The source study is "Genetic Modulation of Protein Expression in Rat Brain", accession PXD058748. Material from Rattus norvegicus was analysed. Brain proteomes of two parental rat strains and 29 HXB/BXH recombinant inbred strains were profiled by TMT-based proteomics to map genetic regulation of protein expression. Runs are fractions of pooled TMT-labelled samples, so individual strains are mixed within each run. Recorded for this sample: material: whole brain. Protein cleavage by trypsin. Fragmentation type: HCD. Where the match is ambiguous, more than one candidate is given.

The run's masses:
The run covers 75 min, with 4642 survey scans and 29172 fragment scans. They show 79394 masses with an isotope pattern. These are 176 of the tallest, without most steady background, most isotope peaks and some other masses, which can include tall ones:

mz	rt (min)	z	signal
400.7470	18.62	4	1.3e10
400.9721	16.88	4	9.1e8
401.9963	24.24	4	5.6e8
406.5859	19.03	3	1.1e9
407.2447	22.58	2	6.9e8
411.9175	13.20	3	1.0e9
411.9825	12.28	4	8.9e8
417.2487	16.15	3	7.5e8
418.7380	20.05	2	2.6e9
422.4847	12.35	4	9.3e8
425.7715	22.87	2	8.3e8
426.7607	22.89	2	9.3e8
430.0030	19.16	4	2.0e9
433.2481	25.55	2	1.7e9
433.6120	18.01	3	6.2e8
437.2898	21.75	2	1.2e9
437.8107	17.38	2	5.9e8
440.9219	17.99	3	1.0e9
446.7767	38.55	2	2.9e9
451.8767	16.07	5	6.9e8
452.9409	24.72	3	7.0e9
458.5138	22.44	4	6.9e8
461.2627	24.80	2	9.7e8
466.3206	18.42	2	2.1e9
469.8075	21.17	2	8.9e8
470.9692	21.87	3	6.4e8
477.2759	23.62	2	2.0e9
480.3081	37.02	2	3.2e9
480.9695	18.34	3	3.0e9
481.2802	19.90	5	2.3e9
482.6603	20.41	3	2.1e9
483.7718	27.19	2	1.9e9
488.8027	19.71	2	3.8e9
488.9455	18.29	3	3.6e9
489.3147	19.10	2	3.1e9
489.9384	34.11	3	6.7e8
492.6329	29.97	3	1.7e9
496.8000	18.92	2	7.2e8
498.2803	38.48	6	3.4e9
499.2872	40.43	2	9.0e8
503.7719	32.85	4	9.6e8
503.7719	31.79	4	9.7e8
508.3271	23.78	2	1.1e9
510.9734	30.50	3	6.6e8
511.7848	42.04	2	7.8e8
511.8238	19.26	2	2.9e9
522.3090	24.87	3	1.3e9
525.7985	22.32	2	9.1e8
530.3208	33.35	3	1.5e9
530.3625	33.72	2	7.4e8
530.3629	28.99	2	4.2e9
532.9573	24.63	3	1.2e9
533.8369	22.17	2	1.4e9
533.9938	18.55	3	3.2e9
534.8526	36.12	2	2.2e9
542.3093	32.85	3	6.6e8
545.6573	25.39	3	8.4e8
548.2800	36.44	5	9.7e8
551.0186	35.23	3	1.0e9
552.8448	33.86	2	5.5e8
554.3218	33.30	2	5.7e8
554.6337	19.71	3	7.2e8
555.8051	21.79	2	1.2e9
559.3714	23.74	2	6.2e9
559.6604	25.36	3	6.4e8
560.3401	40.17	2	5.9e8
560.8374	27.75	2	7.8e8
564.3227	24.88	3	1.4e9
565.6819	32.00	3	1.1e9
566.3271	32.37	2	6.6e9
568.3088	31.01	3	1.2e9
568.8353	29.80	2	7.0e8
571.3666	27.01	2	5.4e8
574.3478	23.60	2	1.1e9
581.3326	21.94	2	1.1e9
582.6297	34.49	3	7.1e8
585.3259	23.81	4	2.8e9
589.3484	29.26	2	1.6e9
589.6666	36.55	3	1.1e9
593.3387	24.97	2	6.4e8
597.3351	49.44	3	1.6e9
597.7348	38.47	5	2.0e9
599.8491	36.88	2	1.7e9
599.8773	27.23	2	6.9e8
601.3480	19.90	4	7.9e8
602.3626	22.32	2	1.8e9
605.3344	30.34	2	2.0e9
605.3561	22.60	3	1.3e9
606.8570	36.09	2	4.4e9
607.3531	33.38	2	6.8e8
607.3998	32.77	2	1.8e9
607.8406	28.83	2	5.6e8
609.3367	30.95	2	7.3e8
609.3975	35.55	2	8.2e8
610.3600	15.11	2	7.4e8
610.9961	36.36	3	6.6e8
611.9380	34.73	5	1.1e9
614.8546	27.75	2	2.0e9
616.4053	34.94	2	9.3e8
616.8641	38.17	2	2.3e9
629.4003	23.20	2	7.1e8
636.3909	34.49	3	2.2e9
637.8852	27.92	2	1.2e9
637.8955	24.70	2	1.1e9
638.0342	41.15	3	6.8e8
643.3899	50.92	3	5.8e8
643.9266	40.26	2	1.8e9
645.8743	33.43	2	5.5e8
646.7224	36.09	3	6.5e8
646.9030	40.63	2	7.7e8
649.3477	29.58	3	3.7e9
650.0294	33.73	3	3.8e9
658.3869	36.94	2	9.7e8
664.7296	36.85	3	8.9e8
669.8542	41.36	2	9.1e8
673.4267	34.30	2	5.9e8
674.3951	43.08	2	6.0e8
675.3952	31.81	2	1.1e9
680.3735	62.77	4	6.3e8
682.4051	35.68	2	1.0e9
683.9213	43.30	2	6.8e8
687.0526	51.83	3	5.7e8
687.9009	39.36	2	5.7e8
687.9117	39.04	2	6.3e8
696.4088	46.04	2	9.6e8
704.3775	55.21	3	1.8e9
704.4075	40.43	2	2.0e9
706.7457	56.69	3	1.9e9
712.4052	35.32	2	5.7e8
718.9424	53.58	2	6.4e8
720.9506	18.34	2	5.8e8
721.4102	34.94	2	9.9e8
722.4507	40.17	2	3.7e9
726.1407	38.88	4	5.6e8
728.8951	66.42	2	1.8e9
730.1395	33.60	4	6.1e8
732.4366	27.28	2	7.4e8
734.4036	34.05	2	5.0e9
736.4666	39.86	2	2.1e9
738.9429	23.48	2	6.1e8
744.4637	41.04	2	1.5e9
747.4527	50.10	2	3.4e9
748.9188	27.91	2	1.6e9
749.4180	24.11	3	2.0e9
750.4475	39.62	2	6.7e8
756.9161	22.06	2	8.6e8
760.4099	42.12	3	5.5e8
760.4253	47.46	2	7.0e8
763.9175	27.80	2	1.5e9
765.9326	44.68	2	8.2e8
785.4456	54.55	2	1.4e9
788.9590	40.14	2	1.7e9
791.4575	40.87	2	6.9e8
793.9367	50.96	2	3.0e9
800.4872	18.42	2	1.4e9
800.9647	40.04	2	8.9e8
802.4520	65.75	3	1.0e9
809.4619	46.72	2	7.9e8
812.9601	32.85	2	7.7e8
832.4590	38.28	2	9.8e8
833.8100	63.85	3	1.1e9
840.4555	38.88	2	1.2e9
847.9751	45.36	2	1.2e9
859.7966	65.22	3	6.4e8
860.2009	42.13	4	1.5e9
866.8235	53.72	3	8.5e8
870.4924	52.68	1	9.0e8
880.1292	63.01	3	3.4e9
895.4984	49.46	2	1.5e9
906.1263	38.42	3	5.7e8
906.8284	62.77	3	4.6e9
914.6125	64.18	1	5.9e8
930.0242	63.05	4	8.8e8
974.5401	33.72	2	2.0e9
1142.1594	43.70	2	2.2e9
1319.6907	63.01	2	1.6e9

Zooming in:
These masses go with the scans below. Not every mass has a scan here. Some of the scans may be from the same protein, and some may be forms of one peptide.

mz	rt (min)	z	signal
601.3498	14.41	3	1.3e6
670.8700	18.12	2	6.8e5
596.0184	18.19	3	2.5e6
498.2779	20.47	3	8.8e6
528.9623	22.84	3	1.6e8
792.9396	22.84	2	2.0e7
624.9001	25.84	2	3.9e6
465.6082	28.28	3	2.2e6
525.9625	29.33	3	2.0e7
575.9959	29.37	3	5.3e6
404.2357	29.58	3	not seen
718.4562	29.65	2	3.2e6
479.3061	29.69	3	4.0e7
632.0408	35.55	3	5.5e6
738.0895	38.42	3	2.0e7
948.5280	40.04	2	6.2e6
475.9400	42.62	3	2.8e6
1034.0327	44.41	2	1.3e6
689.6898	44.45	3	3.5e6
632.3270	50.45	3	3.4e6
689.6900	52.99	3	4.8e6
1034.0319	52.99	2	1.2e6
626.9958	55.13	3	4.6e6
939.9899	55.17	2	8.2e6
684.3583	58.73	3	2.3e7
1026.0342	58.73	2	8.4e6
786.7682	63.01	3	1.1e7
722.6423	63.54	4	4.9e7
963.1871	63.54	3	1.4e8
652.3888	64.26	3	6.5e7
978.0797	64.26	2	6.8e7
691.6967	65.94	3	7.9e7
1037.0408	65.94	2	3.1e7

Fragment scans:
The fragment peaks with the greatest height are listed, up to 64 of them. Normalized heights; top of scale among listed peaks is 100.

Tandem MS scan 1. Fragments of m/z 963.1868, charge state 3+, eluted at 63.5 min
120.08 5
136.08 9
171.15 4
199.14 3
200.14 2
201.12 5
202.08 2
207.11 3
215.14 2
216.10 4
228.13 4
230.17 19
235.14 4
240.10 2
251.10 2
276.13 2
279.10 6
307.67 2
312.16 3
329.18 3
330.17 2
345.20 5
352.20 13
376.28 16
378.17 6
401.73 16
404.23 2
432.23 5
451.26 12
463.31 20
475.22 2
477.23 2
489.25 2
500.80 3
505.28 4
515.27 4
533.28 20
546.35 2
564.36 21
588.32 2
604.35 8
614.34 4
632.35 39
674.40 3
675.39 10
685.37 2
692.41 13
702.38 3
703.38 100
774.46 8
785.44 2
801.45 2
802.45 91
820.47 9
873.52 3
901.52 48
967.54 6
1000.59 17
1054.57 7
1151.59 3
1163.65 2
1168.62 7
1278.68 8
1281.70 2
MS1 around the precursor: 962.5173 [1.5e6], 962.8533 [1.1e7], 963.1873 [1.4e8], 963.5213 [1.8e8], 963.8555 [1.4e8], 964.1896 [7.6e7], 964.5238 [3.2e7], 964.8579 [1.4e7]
Matches:
1. (+229.16)-DSTVAVVVYDITNLNSFQQTSK(+229.16) (confidence 99%)
From: RAB6B, member RAS oncogene family (Rab6b, A0ABK0LP34)
Labelled peaks: b5 at 703.38; b6 at 802.45; b7 at 901.52; b4 at 632.35; y3 at 564.36; y2 at 463.31; b3 at 533.28; cleaved tag at 230.17; b8 at 1000.59; y1 at 376.28; y4 at 692.41; y4-NH3 at 675.39; immonium Y at 136.08; y5 at 820.47; b10 at 1278.68; a4 at 604.35; a6 at 774.46; y8 at 1168.62; y7 at 1054.57; internal VYD at 378.17; y6 at 967.54; internal YD at 279.10; b1 at 345.20; b2 at 432.23; internal TV at 201.12; immonium F at 120.08; internal VV-CO at 171.15; internal TN at 216.10; b3-H2O at 515.27; b4-H2O at 614.34; internal NL at 228.13; a3 at 505.28; internal DIT-H2O at 312.16; a7 at 873.52; y4-H2O at 674.40; internal VV at 199.14; y8-NH3 at 1151.59; internal ITN at 329.18; internal DIT at 330.17; internal NL-CO at 200.14; internal FQ at 276.13; internal YD-CO at 251.10; internal NS at 202.08; y3-H2O at 546.35; internal VVYD at 477.23; b5-H2O at 685.37; internal IT at 215.14; b9 at 1163.65; y9 at 1281.70; a2 at 404.23

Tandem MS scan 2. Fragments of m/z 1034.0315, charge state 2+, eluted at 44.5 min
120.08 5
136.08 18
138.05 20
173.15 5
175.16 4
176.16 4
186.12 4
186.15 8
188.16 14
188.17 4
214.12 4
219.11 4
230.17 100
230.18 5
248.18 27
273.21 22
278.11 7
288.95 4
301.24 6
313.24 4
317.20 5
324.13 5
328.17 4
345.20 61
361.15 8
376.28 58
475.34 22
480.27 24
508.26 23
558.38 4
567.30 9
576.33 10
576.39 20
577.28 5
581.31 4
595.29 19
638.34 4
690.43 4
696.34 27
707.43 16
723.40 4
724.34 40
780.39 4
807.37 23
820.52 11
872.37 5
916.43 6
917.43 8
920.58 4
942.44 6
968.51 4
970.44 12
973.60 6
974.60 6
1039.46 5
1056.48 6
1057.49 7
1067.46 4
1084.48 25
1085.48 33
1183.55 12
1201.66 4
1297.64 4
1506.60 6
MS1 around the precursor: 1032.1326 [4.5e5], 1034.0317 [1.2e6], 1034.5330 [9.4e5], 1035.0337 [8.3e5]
Matches:
1. (+229.16)-DYSEM(+15.99)YNVIMTVK(+229.16) (confidence 99%)
From: Sodium-dependent neutral amino acid transporter SLC6A17 (Slc6a17, P31662)
Labelled peaks: cleaved tag at 230.17; b1 at 345.20; y1 at 376.28; b4 at 724.34; b7-CH4SO iso1 at 1085.48; a4 at 696.34; b7-CH4SO at 1084.48; a2 at 480.27; b2 at 508.26; b5-CH4SO at 807.37; y2 at 475.34; y3 at 576.39; b3 at 595.29; immonium Y at 136.08; y4 at 707.43; b8-CH4SO at 1183.55; b6-CH4SO at 970.44; y5 at 820.52; a3 at 567.30; a1 at 317.20; b3-H2O at 577.28; y3-H2O at 558.38

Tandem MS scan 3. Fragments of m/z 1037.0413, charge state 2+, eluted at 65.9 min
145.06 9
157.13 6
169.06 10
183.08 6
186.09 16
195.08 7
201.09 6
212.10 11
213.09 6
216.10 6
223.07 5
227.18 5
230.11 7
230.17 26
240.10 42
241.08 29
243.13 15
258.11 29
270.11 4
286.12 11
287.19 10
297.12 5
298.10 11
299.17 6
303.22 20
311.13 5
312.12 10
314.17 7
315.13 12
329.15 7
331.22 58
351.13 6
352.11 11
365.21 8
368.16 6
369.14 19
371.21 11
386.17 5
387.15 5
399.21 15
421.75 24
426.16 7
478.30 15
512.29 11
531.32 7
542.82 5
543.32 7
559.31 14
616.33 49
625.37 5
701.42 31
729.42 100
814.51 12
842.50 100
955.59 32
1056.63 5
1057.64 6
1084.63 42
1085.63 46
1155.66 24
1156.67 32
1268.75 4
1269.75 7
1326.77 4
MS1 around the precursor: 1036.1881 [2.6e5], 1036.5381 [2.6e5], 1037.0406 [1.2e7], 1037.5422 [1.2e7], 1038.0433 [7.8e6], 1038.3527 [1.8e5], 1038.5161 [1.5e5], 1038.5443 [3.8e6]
Matches:
1. (+229.16)-TPMGLLLEALGQEQEAGS (confidence 99%)
From: PRA1 family protein (Praf2, A0A0G2JTX2)
Labelled peaks: b5 at 729.42; b6 at 842.50; b1 at 331.22; b4 at 616.33; b8 iso1 at 1085.63; internal QE-H2O at 240.10; b8 at 1084.63; b7 at 955.59; b9 iso1 at 1156.67; a5 at 701.42; internal QE at 258.11; cleaved tag at 230.17; b9 at 1155.66; a1 at 303.22; internal EQE-H2O at 369.14; internal GQ at 186.09; internal PMGL at 399.21; internal LE at 243.13; b3 at 559.31; internal GQE at 315.13; a6 at 814.51; internal PMG at 286.12; internal PMGLL at 512.29; y2-H2O at 145.06; internal LEA at 314.17; a3 at 531.32; internal QE-CO at 230.11; internal QEA at 329.15; internal EA-H2O at 183.08; internal QEQ-H2O at 368.16; y3-H2O at 216.10; a8 iso1 at 1057.64; internal LGQ at 299.17; internal EA at 201.09; internal QEQ at 386.17; a8 at 1056.63; internal PMGLLL at 625.37; internal QEA-H2O at 311.13; internal LL at 227.18; internal EQE at 387.15; internal GQE-H2O at 297.12; b10 at 1268.75

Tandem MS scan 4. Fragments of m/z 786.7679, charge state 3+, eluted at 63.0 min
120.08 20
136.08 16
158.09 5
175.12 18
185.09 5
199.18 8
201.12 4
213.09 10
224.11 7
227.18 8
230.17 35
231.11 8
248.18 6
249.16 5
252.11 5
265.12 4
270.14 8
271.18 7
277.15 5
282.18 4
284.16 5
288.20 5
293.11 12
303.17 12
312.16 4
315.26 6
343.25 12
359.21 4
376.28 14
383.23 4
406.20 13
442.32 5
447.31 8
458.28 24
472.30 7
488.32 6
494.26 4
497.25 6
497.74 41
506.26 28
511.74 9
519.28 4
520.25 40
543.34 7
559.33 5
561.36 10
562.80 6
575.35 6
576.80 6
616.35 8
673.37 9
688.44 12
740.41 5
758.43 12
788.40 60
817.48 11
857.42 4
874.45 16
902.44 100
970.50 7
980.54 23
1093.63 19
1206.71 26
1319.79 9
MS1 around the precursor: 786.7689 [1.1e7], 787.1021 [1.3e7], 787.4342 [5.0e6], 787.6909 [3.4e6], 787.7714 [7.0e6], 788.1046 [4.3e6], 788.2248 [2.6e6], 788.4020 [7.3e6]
Matches:
1. (+229.16)-LDTGGDNHLLLYELSSIIR (confidence 99%)
From: cAMP and cAMP-inhibited cGMP 3',5'-cyclic phosphodiesterase 10A (Pde10a, Q9QYJ6)
Labelled peaks: b7 at 902.44; b6 at 788.40; b8++ at 520.25; cleaved tag at 230.17; y10 at 1206.71; b2 at 458.28; y8 at 980.54; y9 at 1093.63; y1 at 175.12; a7 at 874.45; immonium Y at 136.08; internal LYE at 406.20; b1 at 343.25; internal YE at 293.11; y6 at 688.44; y7 at 817.48; b5 at 673.37; y11 at 1319.79; b8-NH3++ at 511.74; internal LL-CO at 199.18; internal LL at 227.18; b4 at 616.35; y2-NH3 at 271.18; internal NH-CO at 224.11; b16-H2O++ at 970.50; b9++ at 576.80; y5 at 575.35; a1 at 315.26; y4 at 488.32; internal LY at 277.15; internal LY-CO at 249.16; y2 at 288.20; y1-NH3 at 158.09; internal NH at 252.11; b3 at 559.33; internal YE-CO at 265.12; internal LLYE at 519.28; internal LS at 201.12

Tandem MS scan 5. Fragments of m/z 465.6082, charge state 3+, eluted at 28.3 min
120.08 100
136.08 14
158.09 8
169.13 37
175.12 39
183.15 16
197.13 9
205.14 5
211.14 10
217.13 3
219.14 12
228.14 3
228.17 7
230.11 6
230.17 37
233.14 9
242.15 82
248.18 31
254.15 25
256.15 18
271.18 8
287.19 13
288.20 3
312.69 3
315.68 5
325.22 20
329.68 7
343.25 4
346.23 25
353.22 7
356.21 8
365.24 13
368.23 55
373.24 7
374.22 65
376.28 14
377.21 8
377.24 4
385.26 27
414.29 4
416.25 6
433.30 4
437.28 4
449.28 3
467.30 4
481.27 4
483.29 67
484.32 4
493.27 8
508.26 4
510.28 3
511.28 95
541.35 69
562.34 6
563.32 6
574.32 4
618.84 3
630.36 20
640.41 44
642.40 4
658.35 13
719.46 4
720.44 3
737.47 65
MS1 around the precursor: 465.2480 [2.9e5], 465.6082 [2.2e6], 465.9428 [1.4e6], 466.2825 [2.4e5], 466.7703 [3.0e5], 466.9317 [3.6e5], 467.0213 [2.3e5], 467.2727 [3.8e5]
Matches:
1. (+229.16)-GSHFPVGVPLR (confidence 99%)
From: Pleckstrin homology domain containing A5 (Plekha5, E9PTG5)
Labelled peaks: immonium F at 120.08; b3 at 511.28; y5 at 541.35; a3 at 483.29; b2 at 374.22; y7 at 737.47; y3-NH3 at 368.23; y6 at 640.41; y1 at 175.12; internal PV-CO at 169.13; cleaved tag at 230.17; y3 at 385.26; a2 at 346.23; internal PVG at 254.15; a4 at 630.36; b3++ at 256.15; internal PL-CO at 183.15; b1 at 287.19; b4 at 658.35; internal PL at 211.14; internal PV at 197.13; y5++ at 271.18; b3-H2O at 493.27; y1-NH3 at 158.09; b2-H2O at 356.21; internal PVGV at 353.22; b4++ at 329.68; y4-NH3 at 467.30; y4 at 484.32; y2 at 288.20; y7-NH3 at 720.44

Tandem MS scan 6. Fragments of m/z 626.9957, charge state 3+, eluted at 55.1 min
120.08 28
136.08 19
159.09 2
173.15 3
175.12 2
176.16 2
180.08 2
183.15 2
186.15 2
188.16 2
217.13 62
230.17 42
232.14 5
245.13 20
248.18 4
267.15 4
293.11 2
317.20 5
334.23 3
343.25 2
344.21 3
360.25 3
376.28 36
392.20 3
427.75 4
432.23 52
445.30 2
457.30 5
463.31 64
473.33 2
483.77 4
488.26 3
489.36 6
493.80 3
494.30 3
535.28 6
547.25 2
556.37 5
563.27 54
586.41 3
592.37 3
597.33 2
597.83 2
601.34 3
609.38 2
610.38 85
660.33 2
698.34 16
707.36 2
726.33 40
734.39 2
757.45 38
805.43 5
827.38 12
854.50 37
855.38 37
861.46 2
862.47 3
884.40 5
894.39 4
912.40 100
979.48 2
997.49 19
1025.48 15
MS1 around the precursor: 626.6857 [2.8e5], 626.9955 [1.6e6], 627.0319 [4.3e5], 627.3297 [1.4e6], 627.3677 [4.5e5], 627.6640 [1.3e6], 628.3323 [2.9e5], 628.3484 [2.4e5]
Matches:
1. (+229.16)-SDMYEGLPFFSK(+229.16) (confidence 99%)
From: Calcium-independent phospholipase A2-gamma (Pnpla8, D3ZRC4)
Labelled peaks: b6 at 912.40; y3 at 610.38; y2 at 463.31; internal PF-CO at 217.13; b3 at 563.27; b2 at 432.23; cleaved tag at 230.17; b4 at 726.33; y4 at 757.45; b5 at 855.38; y5 at 854.50; y1 at 376.28; immonium F at 120.08; internal PF at 245.13; immonium Y at 136.08; a7 at 997.49; a4 at 698.34; b7 at 1025.48; a5 at 827.38; a3 at 535.28; b1 at 317.20; a6 at 884.40; y5++ at 427.75; b6-H2O at 894.39; y3-H2O at 592.37; internal PFF at 392.20; internal YE at 293.11; y2-H2O at 445.30

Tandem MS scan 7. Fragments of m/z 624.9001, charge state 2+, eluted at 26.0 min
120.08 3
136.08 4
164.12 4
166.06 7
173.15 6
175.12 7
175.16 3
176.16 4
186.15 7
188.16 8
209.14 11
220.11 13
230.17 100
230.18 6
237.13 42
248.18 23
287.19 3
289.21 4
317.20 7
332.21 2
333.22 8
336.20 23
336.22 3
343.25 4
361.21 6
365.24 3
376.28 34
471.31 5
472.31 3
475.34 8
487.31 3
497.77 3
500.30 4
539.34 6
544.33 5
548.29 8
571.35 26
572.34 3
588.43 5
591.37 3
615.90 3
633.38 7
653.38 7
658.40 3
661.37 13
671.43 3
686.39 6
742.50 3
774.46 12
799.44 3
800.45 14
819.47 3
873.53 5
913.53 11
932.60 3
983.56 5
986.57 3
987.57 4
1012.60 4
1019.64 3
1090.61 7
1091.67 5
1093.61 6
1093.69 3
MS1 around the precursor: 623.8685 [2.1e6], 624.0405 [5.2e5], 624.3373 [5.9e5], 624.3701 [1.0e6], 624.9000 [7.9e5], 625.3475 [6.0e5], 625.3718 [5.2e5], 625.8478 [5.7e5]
Matches:
1. (+229.16)-SSGSLIVK(+229.16) (confidence 95%)
From: Contactin-6 (Cntn6, P97528)
Labelled peaks: cleaved tag at 230.17; y1 at 376.28; b5 at 661.37; b6 at 774.46; b4 at 548.29; y2 at 475.34; b1 at 317.20; a5 at 633.38; b7 at 873.53; y3 at 588.43; a1 at 289.21; parent-H2O++ at 615.90; y7 at 932.60

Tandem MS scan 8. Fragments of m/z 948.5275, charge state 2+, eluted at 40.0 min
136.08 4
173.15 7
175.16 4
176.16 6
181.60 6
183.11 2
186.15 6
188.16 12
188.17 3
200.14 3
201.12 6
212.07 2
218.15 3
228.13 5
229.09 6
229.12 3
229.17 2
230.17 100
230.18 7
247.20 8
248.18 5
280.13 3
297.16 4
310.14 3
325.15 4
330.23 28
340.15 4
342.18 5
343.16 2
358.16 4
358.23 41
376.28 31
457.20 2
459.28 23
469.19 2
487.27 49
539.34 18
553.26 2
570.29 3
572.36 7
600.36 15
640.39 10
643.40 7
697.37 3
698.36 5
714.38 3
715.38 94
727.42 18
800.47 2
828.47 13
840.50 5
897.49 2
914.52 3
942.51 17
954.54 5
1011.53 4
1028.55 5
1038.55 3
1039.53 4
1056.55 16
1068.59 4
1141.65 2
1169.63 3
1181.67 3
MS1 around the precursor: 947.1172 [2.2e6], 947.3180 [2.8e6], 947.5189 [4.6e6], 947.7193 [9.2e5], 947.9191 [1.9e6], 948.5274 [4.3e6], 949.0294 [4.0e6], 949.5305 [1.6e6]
Matches:
1. (+229.16)-QELDINNISTYK(+229.16) (confidence 99%)
From: Calbindin (Calb1, P07171)
Labelled peaks: cleaved tag at 230.17; b4 at 715.38; b2 at 487.27; b1 at 358.23; y1 at 376.28; a1 at 330.23; a2 at 459.28; y2 at 539.34; y4 at 727.42; b6 at 942.51; b7 at 1056.55; b3 at 600.36; b5 at 828.47; y3 at 640.39; a3 at 572.36; internal IS at 201.12; internal NN at 229.09; y6 at 954.54; a7 at 1028.55; y5 at 840.50; internal INN at 342.18; b4-NH3 at 698.36; internal IN at 228.13; immonium Y at 136.08; b7-NH3 at 1039.53; y7 at 1068.59; internal ELD at 358.16; internal ELD-H2O at 340.15; internal IN-CO at 200.14; b7-H2O at 1038.55; a6 at 914.52; internal LD at 229.12; y8 at 1181.67; b8 at 1169.63; b4-H2O at 697.37; a8 at 1141.65; a5 at 800.47; internal IS-H2O at 183.11; internal DIN at 343.16; internal DINN at 457.20

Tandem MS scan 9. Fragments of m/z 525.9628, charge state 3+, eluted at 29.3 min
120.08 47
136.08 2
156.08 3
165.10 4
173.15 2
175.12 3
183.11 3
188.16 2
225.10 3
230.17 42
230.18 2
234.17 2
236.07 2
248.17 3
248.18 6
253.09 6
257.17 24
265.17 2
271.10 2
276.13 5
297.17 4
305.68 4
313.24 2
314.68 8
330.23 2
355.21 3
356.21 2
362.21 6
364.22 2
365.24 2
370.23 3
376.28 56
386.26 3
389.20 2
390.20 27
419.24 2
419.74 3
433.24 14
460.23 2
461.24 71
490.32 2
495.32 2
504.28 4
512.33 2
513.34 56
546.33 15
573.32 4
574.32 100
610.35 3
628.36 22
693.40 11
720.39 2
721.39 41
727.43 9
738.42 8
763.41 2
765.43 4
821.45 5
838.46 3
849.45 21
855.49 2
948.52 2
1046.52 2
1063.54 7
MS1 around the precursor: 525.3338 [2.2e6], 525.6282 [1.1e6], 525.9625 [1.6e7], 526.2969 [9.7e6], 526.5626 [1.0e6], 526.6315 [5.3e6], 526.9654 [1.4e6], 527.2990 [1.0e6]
Matches:
1. (+229.16)-C(+57.02)ALFQVDHK(+229.16) (confidence 99%)
From: cAMP and cAMP-inhibited cGMP 3',5'-cyclic phosphodiesterase 10A (Pde10a, Q9QYJ6)
Labelled peaks: b3 at 574.32; b2 at 461.24; y1 at 376.28; y2 at 513.34; immonium F at 120.08; cleaved tag at 230.17; b4 at 721.39; b1 at 390.20; y2++ at 257.17; y3 at 628.36; b5 at 849.45; a3 at 546.33; a2 at 433.24; a4 at 693.40; y4 at 727.43; y3++ at 314.68; b7 at 1063.54; internal DH at 253.09; a1 at 362.21; internal FQ at 276.13; a5 at 821.45; y3-H2O++ at 305.68; y3-H2O at 610.35; y5-NH3 at 838.46; internal DH-CO at 225.10; y5-NH3++ at 419.74; y4-H2O++ at 355.21; y2-H2O at 495.32; b6 at 948.52; y5-H2O++ at 419.24; y5 at 855.49; y4++ at 364.22; b7-NH3 at 1046.52

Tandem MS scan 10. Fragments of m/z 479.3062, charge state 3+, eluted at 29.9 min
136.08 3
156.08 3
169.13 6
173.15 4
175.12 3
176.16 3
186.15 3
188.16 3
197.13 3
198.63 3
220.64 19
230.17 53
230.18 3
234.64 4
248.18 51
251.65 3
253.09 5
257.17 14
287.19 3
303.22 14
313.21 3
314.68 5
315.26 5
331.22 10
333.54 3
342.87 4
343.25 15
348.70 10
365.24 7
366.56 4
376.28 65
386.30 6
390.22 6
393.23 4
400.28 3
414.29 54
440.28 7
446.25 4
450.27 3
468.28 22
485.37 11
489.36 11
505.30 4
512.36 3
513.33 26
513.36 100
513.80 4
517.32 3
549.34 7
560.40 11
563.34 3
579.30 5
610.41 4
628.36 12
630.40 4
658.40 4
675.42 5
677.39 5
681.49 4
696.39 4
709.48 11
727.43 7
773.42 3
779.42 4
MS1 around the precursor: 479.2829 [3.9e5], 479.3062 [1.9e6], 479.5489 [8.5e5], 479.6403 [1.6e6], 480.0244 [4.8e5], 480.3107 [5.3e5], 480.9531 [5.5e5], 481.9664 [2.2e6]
Matches:
1. (+229.16)-LAVPVVDHK(+229.16) (confidence 99%)
From: Tripartite motif-containing protein 3 (Trim3, O70277)
Labelled peaks: b3 at 513.36; y1 at 376.28; b2 at 414.29; cleaved tag at 230.17; y2 at 513.33; b1 at 343.25; y2++ at 257.17; y3 at 628.36; b5 at 709.48; a3 at 485.37; y4 at 727.43; a2 at 386.30; internal VP-CO at 169.13; a1 at 315.26; y3++ at 314.68; internal DH at 253.09; a5 at 681.49; b4 at 610.41; internal VP at 197.13

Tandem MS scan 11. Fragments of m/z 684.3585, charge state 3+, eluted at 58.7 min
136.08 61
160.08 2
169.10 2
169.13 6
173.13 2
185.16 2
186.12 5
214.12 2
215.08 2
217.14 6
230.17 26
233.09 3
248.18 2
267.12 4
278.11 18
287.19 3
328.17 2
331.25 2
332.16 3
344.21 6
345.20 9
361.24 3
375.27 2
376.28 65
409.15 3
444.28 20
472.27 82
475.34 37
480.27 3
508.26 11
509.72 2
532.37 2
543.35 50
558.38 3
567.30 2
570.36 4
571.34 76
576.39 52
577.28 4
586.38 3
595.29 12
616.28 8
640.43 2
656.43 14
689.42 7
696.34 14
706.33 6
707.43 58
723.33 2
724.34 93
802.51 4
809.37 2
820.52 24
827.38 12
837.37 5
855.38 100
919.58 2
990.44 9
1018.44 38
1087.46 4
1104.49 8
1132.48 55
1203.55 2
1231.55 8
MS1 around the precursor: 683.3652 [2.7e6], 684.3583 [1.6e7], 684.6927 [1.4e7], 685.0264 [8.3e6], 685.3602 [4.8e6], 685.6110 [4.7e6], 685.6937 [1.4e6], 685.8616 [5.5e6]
Against scan 2, this peptide measures about 15.99 Da lighter. Shared peaks include that scan's b2, b3, b4, y1, y2, y3, y4 and y5.
Matches:
1. (+229.16)-DYSEMYNVIMTVK(+229.16) (confidence 99%)
From: Sodium-dependent neutral amino acid transporter SLC6A17 (Slc6a17, P31662)
Labelled peaks: b5 at 855.38; b4 at 724.34; y1 at 376.28; immonium Y at 136.08; y4 at 707.43; b7 at 1132.48; y3 at 576.39; b6 at 1018.44; y2 at 475.34; cleaved tag at 230.17; y5 at 820.52; internal YN at 278.11; a4 at 696.34; b3 at 595.29; a5 at 827.38; b2 at 508.26; a6 at 990.44; b1 at 345.20; b8 at 1231.55; a7 at 1104.49; y4-H2O at 689.42; b4-H2O at 706.33; internal NV-CO at 186.12; b5-H2O at 837.37; b3-H2O at 577.28; y5-H2O at 802.51; internal MYN at 409.15; a2 at 480.27; y3-H2O at 558.38; internal MT at 233.09; a8 at 1203.55; internal MT-H2O at 215.08; a3 at 567.30; y6 at 919.58; internal NV at 214.12

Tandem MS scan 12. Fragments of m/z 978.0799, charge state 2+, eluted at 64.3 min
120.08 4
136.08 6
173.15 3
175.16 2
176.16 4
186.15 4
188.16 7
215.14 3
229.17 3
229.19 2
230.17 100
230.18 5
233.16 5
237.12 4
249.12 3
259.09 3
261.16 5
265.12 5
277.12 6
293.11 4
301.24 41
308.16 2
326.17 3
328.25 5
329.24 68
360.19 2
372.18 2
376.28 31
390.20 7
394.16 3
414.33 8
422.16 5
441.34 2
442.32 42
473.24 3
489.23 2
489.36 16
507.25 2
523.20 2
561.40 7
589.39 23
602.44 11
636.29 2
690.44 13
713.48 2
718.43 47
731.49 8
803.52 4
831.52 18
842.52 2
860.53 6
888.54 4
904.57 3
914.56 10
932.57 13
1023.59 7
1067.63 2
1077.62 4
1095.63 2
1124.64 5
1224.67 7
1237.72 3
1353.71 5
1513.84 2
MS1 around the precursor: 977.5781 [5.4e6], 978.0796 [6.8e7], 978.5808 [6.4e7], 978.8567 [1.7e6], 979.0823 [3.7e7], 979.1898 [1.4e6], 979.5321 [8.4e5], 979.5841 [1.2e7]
Matches:
1. (+229.16)-VIFELTYEELLK(+229.16) (confidence 99%)
From: Inter-alpha-trypsin inhibitor heavy chain H3 (Itih3, Q63416)
Labelled peaks: cleaved tag at 230.17; b1 at 329.24; b4 at 718.43; b2 at 442.32; a1 at 301.24; y1 at 376.28; b3 at 589.39; b5 at 831.52; y2 at 489.36; b6 at 932.57; a4 at 690.44; y3 at 602.44; b6-H2O at 914.56; a2 at 414.33; y4 at 731.49; b8 at 1224.67; a3 at 561.40; y6 at 1023.59; internal IFE at 390.20; immonium Y at 136.08; internal FE at 277.12; y5 at 860.53; internal IF-CO at 233.16; y7 at 1124.64; internal IF at 261.16; b9 at 1353.71; internal TY at 265.12; internal YEE at 422.16; internal TY-CO at 237.12; internal YE at 293.11; a5 at 803.52; b7-H2O at 1077.62; immonium F at 120.08; y8 at 1237.72; internal EE at 259.09; internal LT at 215.14; internal TYE at 394.16; a6 at 904.57; internal FE-CO at 249.12; b7 at 1095.63; internal TYEE at 523.20; y4-H2O at 713.48; a7 at 1067.63; y5-H2O at 842.52; internal EEL at 372.18; y10 at 1513.84; internal ELTY at 507.25

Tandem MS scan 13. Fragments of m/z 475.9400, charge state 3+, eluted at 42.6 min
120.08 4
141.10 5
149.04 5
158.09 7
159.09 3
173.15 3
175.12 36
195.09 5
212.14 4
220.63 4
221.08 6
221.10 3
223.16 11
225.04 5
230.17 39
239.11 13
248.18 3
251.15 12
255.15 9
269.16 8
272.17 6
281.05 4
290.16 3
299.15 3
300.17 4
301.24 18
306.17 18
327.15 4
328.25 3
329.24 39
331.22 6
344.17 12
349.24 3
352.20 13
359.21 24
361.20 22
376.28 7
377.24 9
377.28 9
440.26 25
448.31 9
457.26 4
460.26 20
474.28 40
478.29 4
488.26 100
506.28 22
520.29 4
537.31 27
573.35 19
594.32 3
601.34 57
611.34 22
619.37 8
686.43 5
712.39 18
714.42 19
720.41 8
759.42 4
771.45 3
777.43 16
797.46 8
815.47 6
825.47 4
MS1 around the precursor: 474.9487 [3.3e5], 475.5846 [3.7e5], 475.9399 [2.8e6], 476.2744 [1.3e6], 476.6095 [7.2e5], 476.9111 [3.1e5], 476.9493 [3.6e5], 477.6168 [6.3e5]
Matches:
1. (+229.16)-EELLTHLWR (confidence 99%)
From: Beta-Ala-His dipeptidase (Cndp1, Q66HG3)
Labelled peaks: b2 at 488.26; b3 at 601.34; y3 at 474.28; cleaved tag at 230.17; y1 at 175.12; b1 at 359.21; y2 at 361.20; y4 at 611.34; a2 at 460.26; a3 at 573.35; b4 at 714.42; y5 at 712.39; y4++ at 306.17; internal TH at 239.11; internal LTH at 352.20; y2-NH3 at 344.17; internal HL at 251.15; internal HL-CO at 223.16; b5-H2O at 797.46; y1-NH3 at 158.09; a1 at 331.22; b5 at 815.47; internal LW-CO at 272.17; a4 at 686.43; internal LW at 300.17; y3-NH3 at 457.26; y6 at 825.47; y4-NH3 at 594.32; internal TH-H2O at 221.10; immonium W at 159.09

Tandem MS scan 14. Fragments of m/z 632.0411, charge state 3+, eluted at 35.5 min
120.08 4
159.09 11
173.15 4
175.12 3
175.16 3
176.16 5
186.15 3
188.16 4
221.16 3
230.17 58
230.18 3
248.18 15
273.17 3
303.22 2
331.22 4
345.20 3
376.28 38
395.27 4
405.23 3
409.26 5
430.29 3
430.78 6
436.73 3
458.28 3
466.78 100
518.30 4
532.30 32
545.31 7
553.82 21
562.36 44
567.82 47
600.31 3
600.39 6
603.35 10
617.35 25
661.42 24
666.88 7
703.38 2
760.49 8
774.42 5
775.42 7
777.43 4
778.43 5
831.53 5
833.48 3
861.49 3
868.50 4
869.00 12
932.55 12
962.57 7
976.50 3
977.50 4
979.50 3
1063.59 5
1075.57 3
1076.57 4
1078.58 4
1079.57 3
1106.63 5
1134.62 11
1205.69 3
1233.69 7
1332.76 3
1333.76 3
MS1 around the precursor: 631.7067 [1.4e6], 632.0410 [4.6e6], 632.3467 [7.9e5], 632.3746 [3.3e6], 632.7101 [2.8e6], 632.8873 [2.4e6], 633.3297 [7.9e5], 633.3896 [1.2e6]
Matches:
1. (+229.16)-TK(+229.16)EDMAVVWK(+229.16) (confidence 99%)
From: KN motif and ankyrin repeat domains 4 (Kank4, D4A6X3)
Labelled peaks: b4++ at 466.78; cleaved tag at 230.17; b6++ at 567.82; y2 at 562.36; y1 at 376.28; b5++ at 532.30; b7++ at 617.35; y3 at 661.42; b4 at 932.55; b6 at 1134.62; immonium W at 159.09; y4 at 760.49; y6 at 962.57; b8++ at 666.88; b7 at 1233.69; a6 at 1106.63; b3++ at 409.26; b5 at 1063.59; y5 at 831.53; b1 at 331.22; b8 iso1 at 1333.76; b8 at 1332.76; y2-NH3++ at 273.17; a7 at 1205.69; a1 at 303.22

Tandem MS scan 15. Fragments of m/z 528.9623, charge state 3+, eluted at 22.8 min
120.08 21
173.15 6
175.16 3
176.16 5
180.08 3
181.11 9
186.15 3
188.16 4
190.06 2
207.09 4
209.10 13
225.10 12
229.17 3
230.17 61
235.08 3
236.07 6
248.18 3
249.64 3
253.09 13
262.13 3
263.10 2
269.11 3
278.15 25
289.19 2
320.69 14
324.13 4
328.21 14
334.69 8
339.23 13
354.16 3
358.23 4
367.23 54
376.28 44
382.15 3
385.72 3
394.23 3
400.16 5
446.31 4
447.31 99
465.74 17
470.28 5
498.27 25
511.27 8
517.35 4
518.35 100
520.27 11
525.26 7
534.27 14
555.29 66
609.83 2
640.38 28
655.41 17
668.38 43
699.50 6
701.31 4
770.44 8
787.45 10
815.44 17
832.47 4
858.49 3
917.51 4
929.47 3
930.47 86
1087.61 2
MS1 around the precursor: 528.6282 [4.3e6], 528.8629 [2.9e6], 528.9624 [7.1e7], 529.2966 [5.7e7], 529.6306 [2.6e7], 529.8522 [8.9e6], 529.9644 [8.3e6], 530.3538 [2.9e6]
Matches:
1. (+229.16)-HMGLFDHAAK(+229.16) (confidence 99%)
From: Isocitrate dehydrogenase [NAD] subunit alpha, mitochondrial (Idh3a, Q99NA5)
Labelled peaks: y3 at 518.35; y2 at 447.31; b6 at 930.47; b3 at 555.29; cleaved tag at 230.17; b1 at 367.23; y1 at 376.28; b4 at 668.38; a4 at 640.38; b3++ at 278.15; b2 at 498.27; immonium F at 120.08; y4 at 655.41; b6++ at 465.74; b5 at 815.44; y4++ at 328.21; b7++ at 534.27; a1 at 339.23; internal HA at 209.10; internal DH at 253.09; internal DH-CO at 225.10; a5 at 787.45; internal HA-CO at 181.11; y5 at 770.44; b4++ at 334.69; b7-H2O++ at 525.26; a2 at 470.28; internal FDH at 400.16; internal DHA at 324.13; y6 at 917.51; b2++ at 249.64; y5++ at 385.72; internal FD at 263.10; y9++ at 609.83; y8 at 1087.61

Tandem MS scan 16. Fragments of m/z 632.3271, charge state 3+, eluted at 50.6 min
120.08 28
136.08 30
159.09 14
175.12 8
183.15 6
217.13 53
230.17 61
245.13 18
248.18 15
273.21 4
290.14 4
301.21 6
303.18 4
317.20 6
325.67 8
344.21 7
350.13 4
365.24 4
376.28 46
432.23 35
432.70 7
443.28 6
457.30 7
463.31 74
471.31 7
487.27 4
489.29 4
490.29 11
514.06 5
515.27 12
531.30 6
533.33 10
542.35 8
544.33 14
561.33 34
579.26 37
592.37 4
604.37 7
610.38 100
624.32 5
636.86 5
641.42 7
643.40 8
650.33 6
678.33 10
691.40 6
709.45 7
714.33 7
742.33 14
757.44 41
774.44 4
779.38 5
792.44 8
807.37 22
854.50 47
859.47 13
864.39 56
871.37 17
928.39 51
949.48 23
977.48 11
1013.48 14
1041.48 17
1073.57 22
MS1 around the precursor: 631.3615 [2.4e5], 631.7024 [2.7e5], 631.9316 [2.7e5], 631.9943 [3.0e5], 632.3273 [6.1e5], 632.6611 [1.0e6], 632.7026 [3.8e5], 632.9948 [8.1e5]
Relative to scan 6, the neutral mass is about 15.99 Da heavier. Recurring here: that scan's b1, b2, y1, y2, y3, y4 and y5. Moved by the same mass: scan 6's b3 to 579.26, b4 to 742.33, b5 to 871.37, b6 to 928.39, b7 to 1041.48.
Matches:
1. (+229.16)-SDM(+15.99)YEGLPFFSK(+229.16) (confidence 99%)
From: Calcium-independent phospholipase A2-gamma (Pnpla8, D3ZRC4)
Labelled peaks: y3 at 610.38; y2 at 463.31; cleaved tag at 230.17; b6-CH4SO at 864.39; internal PF-CO at 217.13; b6 at 928.39; y5 at 854.50; y1 at 376.28; y4 at 757.44; b3 at 579.26; b2 at 432.23; immonium Y at 136.08; immonium F at 120.08; b5-CH4SO at 807.37; internal PF at 245.13; b7 at 1041.48; b5 at 871.37; b4 at 742.33; a7 at 1013.48; b3-CH4SO at 515.27; b7-CH4SO at 977.48; b4-CH4SO at 678.33; a4 at 714.33; b1 at 317.20; y3-H2O at 592.37; internal YEG at 350.13

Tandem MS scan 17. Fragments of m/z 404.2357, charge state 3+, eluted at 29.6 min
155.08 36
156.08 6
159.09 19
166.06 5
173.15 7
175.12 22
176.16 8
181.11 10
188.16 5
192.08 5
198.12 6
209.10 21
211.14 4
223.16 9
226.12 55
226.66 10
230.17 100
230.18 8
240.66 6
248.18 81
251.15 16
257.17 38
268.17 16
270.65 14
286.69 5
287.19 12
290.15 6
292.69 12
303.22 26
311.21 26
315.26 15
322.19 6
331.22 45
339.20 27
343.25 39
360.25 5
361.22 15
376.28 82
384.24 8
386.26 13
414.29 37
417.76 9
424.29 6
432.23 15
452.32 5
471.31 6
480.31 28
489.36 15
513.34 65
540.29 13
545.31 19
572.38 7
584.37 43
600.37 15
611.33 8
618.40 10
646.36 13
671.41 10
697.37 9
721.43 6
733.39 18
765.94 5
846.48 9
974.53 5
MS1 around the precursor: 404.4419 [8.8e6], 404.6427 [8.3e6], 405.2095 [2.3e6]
Matches:
1. (+229.16)-IAWAHLDR (confidence 75%)
From: Transcription elongation factor, mitochondrial (Tefm, Q4KM51), if the peptide is right
Labelled peaks: cleaved tag at 230.17; b1 at 343.25; b2 at 414.29; y1 at 175.12; immonium W at 159.09; b3 at 600.37; a1 at 315.26; y4++ at 270.65; y4 at 540.29; b4 at 671.41; y5 at 611.33; a3 at 572.38; y2 at 290.15

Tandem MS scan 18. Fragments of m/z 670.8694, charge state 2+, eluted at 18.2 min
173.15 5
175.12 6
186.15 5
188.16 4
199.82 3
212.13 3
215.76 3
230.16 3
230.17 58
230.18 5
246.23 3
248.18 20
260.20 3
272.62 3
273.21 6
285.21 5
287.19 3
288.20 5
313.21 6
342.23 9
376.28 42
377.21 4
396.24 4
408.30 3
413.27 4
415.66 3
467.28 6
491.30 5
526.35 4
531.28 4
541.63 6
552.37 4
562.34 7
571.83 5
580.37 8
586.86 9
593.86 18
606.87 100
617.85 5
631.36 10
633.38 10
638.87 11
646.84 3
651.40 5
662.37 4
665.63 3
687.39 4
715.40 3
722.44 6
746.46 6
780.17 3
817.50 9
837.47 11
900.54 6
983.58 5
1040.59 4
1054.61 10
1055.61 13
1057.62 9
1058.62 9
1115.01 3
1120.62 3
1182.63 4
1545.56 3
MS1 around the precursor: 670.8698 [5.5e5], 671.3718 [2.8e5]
Matches:
1. (+229.16)-M(+15.99)M(+15.99)ALAADK(+229.16) (confidence 90%)
From: Beta-Ala-His dipeptidase (Cndp1, Q66HG3)
Labelled peaks: cleaved tag at 230.17; y1 at 376.28; parent-CH4SO++ at 638.87; y4 at 633.38; y6 at 817.50; y3 at 562.34; y5 at 746.46; y7-CH4SO at 900.54; y2 at 491.30; b3-CH4SO at 531.28; b1 at 377.21; b5-CH4SO at 715.40

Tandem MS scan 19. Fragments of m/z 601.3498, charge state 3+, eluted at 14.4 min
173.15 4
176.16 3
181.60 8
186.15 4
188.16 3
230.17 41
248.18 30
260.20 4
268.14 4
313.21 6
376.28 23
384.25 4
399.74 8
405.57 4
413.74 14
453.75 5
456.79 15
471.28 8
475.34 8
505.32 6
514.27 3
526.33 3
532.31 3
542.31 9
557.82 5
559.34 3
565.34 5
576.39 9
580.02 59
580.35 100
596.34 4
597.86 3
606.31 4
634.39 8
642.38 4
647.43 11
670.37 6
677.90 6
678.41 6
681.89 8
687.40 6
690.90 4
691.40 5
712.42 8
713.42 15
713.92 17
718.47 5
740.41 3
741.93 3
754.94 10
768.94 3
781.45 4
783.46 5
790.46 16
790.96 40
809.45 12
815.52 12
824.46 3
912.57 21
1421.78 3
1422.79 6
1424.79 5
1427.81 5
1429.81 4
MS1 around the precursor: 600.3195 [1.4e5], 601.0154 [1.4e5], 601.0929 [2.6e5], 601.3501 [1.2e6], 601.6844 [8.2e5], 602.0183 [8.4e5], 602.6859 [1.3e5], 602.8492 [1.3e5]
Matches:
1. (+229.16)-M(+15.99)ASAQRPPAATVK(+229.16) (confidence 99%)
From: DNA polymerase delta subunit 3 (Pold3, A0A8I6G366)
Labelled peaks: parent-CH4SO+++ iso1 at 580.35; parent-CH4SO+++ at 580.02; cleaved tag at 230.17; y1 at 376.28; y7 at 912.57; y12++ iso1 at 713.92; y12++ at 713.42; y7++ at 456.79; y6 at 815.52; y4 at 647.43; y3 at 576.39; b4-CH4SO at 542.31; b3-CH4SO at 471.28; y10++ at 634.39; y2 at 475.34; y11++ iso1 at 678.41; b5-CH4SO at 670.37; y11++ at 677.90; y5 at 718.47; b2-CH4SO at 384.25; b4 at 606.31; y8-NH3++ at 526.33

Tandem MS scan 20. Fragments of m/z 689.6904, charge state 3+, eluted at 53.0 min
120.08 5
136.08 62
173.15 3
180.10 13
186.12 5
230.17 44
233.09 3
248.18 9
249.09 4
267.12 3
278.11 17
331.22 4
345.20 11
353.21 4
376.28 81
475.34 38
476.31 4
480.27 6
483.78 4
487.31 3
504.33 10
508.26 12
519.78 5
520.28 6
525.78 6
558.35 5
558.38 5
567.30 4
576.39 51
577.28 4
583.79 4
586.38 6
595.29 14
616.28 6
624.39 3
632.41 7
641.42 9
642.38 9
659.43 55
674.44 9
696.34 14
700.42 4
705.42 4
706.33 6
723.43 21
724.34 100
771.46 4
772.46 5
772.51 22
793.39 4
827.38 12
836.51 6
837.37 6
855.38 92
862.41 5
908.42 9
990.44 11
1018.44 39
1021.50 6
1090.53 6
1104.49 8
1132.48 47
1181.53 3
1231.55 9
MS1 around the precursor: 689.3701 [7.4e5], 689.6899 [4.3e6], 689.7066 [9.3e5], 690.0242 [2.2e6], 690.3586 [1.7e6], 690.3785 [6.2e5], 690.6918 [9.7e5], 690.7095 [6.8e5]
The same neutral mass as scan 2, at another charge, but 9 min later. A modification may sit on another residue here, which would move the fragments between the two sites. Recurring here: that scan's b1, b2, b3, b4, y1, y2 and y3.
Matches:
1. (+229.16)-DYSEMYNVIM(+15.99)TVK(+229.16) (confidence 99%)
From: Sodium-dependent neutral amino acid transporter SLC6A17 (Slc6a17, P31662)
Labelled peaks: b4 at 724.34; b5 at 855.38; y1 at 376.28; immonium Y at 136.08; y4-CH4SO at 659.43; y3 at 576.39; b7 at 1132.48; cleaved tag at 230.17; b6 at 1018.44; y2 at 475.34; y5-CH4SO at 772.51; y4 at 723.43; internal YN at 278.11; a4 at 696.34; b3 at 595.29; a5 at 827.38; b2 at 508.26; b1 at 345.20; a6 at 990.44; b8 at 1231.55; a7 at 1104.49; a2 at 480.27; b4-H2O at 706.33; y5 at 836.51; b5-H2O at 837.37; y3-H2O at 558.38; internal M(+15.99)T at 249.09; b3-H2O at 577.28; y4-H2O++ at 353.21; a3 at 567.30; y4-H2O at 705.42

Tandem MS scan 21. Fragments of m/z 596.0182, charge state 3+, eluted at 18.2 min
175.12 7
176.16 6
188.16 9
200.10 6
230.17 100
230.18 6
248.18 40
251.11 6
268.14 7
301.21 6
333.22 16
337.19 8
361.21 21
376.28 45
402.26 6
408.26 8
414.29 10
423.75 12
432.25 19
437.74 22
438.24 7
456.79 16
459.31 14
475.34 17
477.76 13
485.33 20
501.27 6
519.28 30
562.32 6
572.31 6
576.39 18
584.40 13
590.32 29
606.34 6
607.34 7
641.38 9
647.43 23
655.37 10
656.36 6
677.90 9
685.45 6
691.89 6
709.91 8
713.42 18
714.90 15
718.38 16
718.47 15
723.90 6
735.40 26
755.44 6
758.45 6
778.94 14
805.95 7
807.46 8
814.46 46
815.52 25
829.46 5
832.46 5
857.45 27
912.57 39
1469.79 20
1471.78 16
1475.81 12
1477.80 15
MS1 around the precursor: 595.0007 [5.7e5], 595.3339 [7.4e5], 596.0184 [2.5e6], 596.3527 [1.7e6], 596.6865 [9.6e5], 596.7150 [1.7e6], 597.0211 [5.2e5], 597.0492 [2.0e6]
Relative to scan 19, the neutral mass is about 15.99 Da lighter. Shared peaks include scan 19's y3, y4, y5, y6, y7, y7++, y11++ and y12++. Shifted by that mass: that scan's b4 to 590.32.
Matches:
1. (+229.16)-MASAQRPPAATVK(+229.16) (confidence 99%)
From: DNA polymerase delta subunit 3 (Pold3, A0A8I6G366)
Labelled peaks: cleaved tag at 230.17; y1 at 376.28; y7 at 912.57; b3 at 519.28; b4 at 590.32; b6-NH3 at 857.45; y6 at 815.52; y4 at 647.43; b6++ at 437.74; b1 at 361.21; b2 at 432.25; y3 at 576.39; y12++ at 713.42; y2 at 475.34; b5 at 718.38; a1 at 333.22; y7++ at 456.79; y5 at 718.47; b7-NH3++ at 477.76; y11++ at 677.90; internal PPAA at 337.19; y6++ at 408.26; internal PPAAT at 438.24; a4 at 562.32; internal AQ at 200.10; b11++ at 656.36; b4-H2O at 572.31; b3-H2O at 501.27

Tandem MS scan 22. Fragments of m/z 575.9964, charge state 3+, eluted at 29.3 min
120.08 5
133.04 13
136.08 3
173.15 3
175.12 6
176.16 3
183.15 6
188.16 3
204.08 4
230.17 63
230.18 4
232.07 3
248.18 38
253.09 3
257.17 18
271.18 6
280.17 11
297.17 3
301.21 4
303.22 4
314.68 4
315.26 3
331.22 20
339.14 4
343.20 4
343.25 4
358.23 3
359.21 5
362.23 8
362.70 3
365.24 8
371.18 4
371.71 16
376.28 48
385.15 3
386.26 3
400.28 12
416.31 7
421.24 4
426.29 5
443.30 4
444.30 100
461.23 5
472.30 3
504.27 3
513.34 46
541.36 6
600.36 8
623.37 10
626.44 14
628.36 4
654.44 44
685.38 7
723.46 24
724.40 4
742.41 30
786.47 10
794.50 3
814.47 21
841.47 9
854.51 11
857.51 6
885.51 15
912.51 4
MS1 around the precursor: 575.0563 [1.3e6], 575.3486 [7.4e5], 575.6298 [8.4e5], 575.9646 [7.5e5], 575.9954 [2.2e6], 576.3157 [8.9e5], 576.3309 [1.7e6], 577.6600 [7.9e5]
Matches:
1. (+229.16)-TLPLC(+57.02)AVGGDHK(+229.16) (confidence 99%)
From: Nucleoporin Nup37 (Nup37, A6IFN4)
Labelled peaks: b2 at 444.30; cleaved tag at 230.17; y1 at 376.28; y2 at 513.34; b4 at 654.44; y5 at 742.41; b5 at 814.47; b1 at 331.22; y2++ at 257.17; y5++ at 371.71; b6 at 885.51; a4 at 626.44; immonium C(cam) at 133.04; a5 at 786.47; y6 at 841.47; a2 at 416.31; y4 at 685.38; a6 at 857.51; b3 at 541.36; b2-H2O at 426.29; a1 at 303.22; y7 at 912.51; y6++ at 421.24; y3++ at 314.68; internal PLC(+57.02) at 371.18; y4++ at 343.20; internal C(+57.02)A-CO at 204.08; y3 at 628.36; y5-H2O at 724.40; internal C(+57.02)A at 232.07; internal DH at 253.09; y5-H2O++ at 362.70

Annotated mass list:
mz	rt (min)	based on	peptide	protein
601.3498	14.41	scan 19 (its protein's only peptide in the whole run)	(+229.16)-M(+15.99)ASAQRPPAATVK(+229.16)	Pold3 (rests on one peptide)
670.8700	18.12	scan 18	(+229.16)-M(+15.99)M(+15.99)ALAADK(+229.16)	Cndp1
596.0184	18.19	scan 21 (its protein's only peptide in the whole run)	(+229.16)-MASAQRPPAATVK(+229.16)	Pold3 (rests on one peptide)
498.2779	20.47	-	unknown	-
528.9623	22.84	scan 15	(+229.16)-HMGLFDHAAK(+229.16)	Idh3a
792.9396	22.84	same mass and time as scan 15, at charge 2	(+229.16)-HMGLFDHAAK(+229.16)	Idh3a
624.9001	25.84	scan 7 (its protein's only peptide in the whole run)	(+229.16)-SSGSLIVK(+229.16)	Cntn6 (rests on one peptide)
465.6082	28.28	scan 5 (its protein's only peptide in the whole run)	(+229.16)-GSHFPVGVPLR	Plekha5 (rests on one peptide)
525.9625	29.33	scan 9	(+229.16)-C(+57.02)ALFQVDHK(+229.16)	Pde10a
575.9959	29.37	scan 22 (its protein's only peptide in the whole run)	(+229.16)-TLPLC(+57.02)AVGGDHK(+229.16)	Nup37 (rests on one peptide)
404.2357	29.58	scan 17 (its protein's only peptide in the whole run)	(+229.16)-IAWAHLDR (uncertain)	Tefm, if the peptide is right (rests on one peptide)
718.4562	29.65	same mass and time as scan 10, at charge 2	(+229.16)-LAVPVVDHK(+229.16)	Trim3
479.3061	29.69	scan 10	(+229.16)-LAVPVVDHK(+229.16)	Trim3
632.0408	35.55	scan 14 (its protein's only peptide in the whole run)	(+229.16)-TK(+229.16)EDMAVVWK(+229.16)	Kank4 (rests on one peptide)
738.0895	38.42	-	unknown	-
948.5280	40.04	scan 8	(+229.16)-QELDINNISTYK(+229.16)	Calb1
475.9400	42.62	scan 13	(+229.16)-EELLTHLWR	Cndp1
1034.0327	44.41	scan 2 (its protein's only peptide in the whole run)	(+229.16)-DYSEM(+15.99)YNVIMTVK(+229.16)	Slc6a17 (rests on one peptide)
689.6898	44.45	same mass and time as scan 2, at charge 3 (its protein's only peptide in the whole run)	(+229.16)-DYSEM(+15.99)YNVIMTVK(+229.16)	Slc6a17 (rests on one peptide)
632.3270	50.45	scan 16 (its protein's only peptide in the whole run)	(+229.16)-SDM(+15.99)YEGLPFFSK(+229.16)	Pnpla8 (rests on one peptide)
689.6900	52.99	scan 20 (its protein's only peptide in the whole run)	(+229.16)-DYSEMYNVIM(+15.99)TVK(+229.16)	Slc6a17 (rests on one peptide)
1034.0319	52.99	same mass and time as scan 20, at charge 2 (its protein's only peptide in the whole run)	(+229.16)-DYSEMYNVIM(+15.99)TVK(+229.16)	Slc6a17 (rests on one peptide)
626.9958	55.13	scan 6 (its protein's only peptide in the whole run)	(+229.16)-SDMYEGLPFFSK(+229.16)	Pnpla8 (rests on one peptide)
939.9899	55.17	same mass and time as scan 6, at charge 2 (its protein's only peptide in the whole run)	(+229.16)-SDMYEGLPFFSK(+229.16)	Pnpla8 (rests on one peptide)
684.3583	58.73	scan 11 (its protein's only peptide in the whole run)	(+229.16)-DYSEMYNVIMTVK(+229.16)	Slc6a17 (rests on one peptide)
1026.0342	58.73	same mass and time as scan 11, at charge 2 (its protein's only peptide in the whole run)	(+229.16)-DYSEMYNVIMTVK(+229.16)	Slc6a17 (rests on one peptide)
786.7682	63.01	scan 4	(+229.16)-LDTGGDNHLLLYELSSIIR	Pde10a
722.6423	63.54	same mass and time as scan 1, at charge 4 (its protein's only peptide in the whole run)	(+229.16)-DSTVAVVVYDITNLNSFQQTSK(+229.16)	Rab6b (rests on one peptide)
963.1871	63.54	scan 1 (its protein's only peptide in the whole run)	(+229.16)-DSTVAVVVYDITNLNSFQQTSK(+229.16)	Rab6b (rests on one peptide)
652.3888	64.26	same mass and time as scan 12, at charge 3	(+229.16)-VIFELTYEELLK(+229.16)	Itih3
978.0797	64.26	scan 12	(+229.16)-VIFELTYEELLK(+229.16)	Itih3
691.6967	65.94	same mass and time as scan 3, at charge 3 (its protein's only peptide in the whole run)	(+229.16)-TPMGLLLEALGQEQEAGS	Praf2 (rests on one peptide)
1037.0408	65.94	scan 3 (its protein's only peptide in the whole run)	(+229.16)-TPMGLLLEALGQEQEAGS	Praf2 (rests on one peptide)

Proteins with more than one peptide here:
- Scans 4 and 9: 2 peptides of cAMP and cAMP-inhibited cGMP 3',5'-cyclic phosphodiesterase 10A (Pde10a, Q9QYJ6). These scans cover residues 96-114 and 297-305 of its 794 residues.
- Scans 13 and 18: 2 peptides of Beta-Ala-His dipeptidase (Cndp1, Q66HG3). These scans cover residues 52-59 and 310-318 of its 492 residues.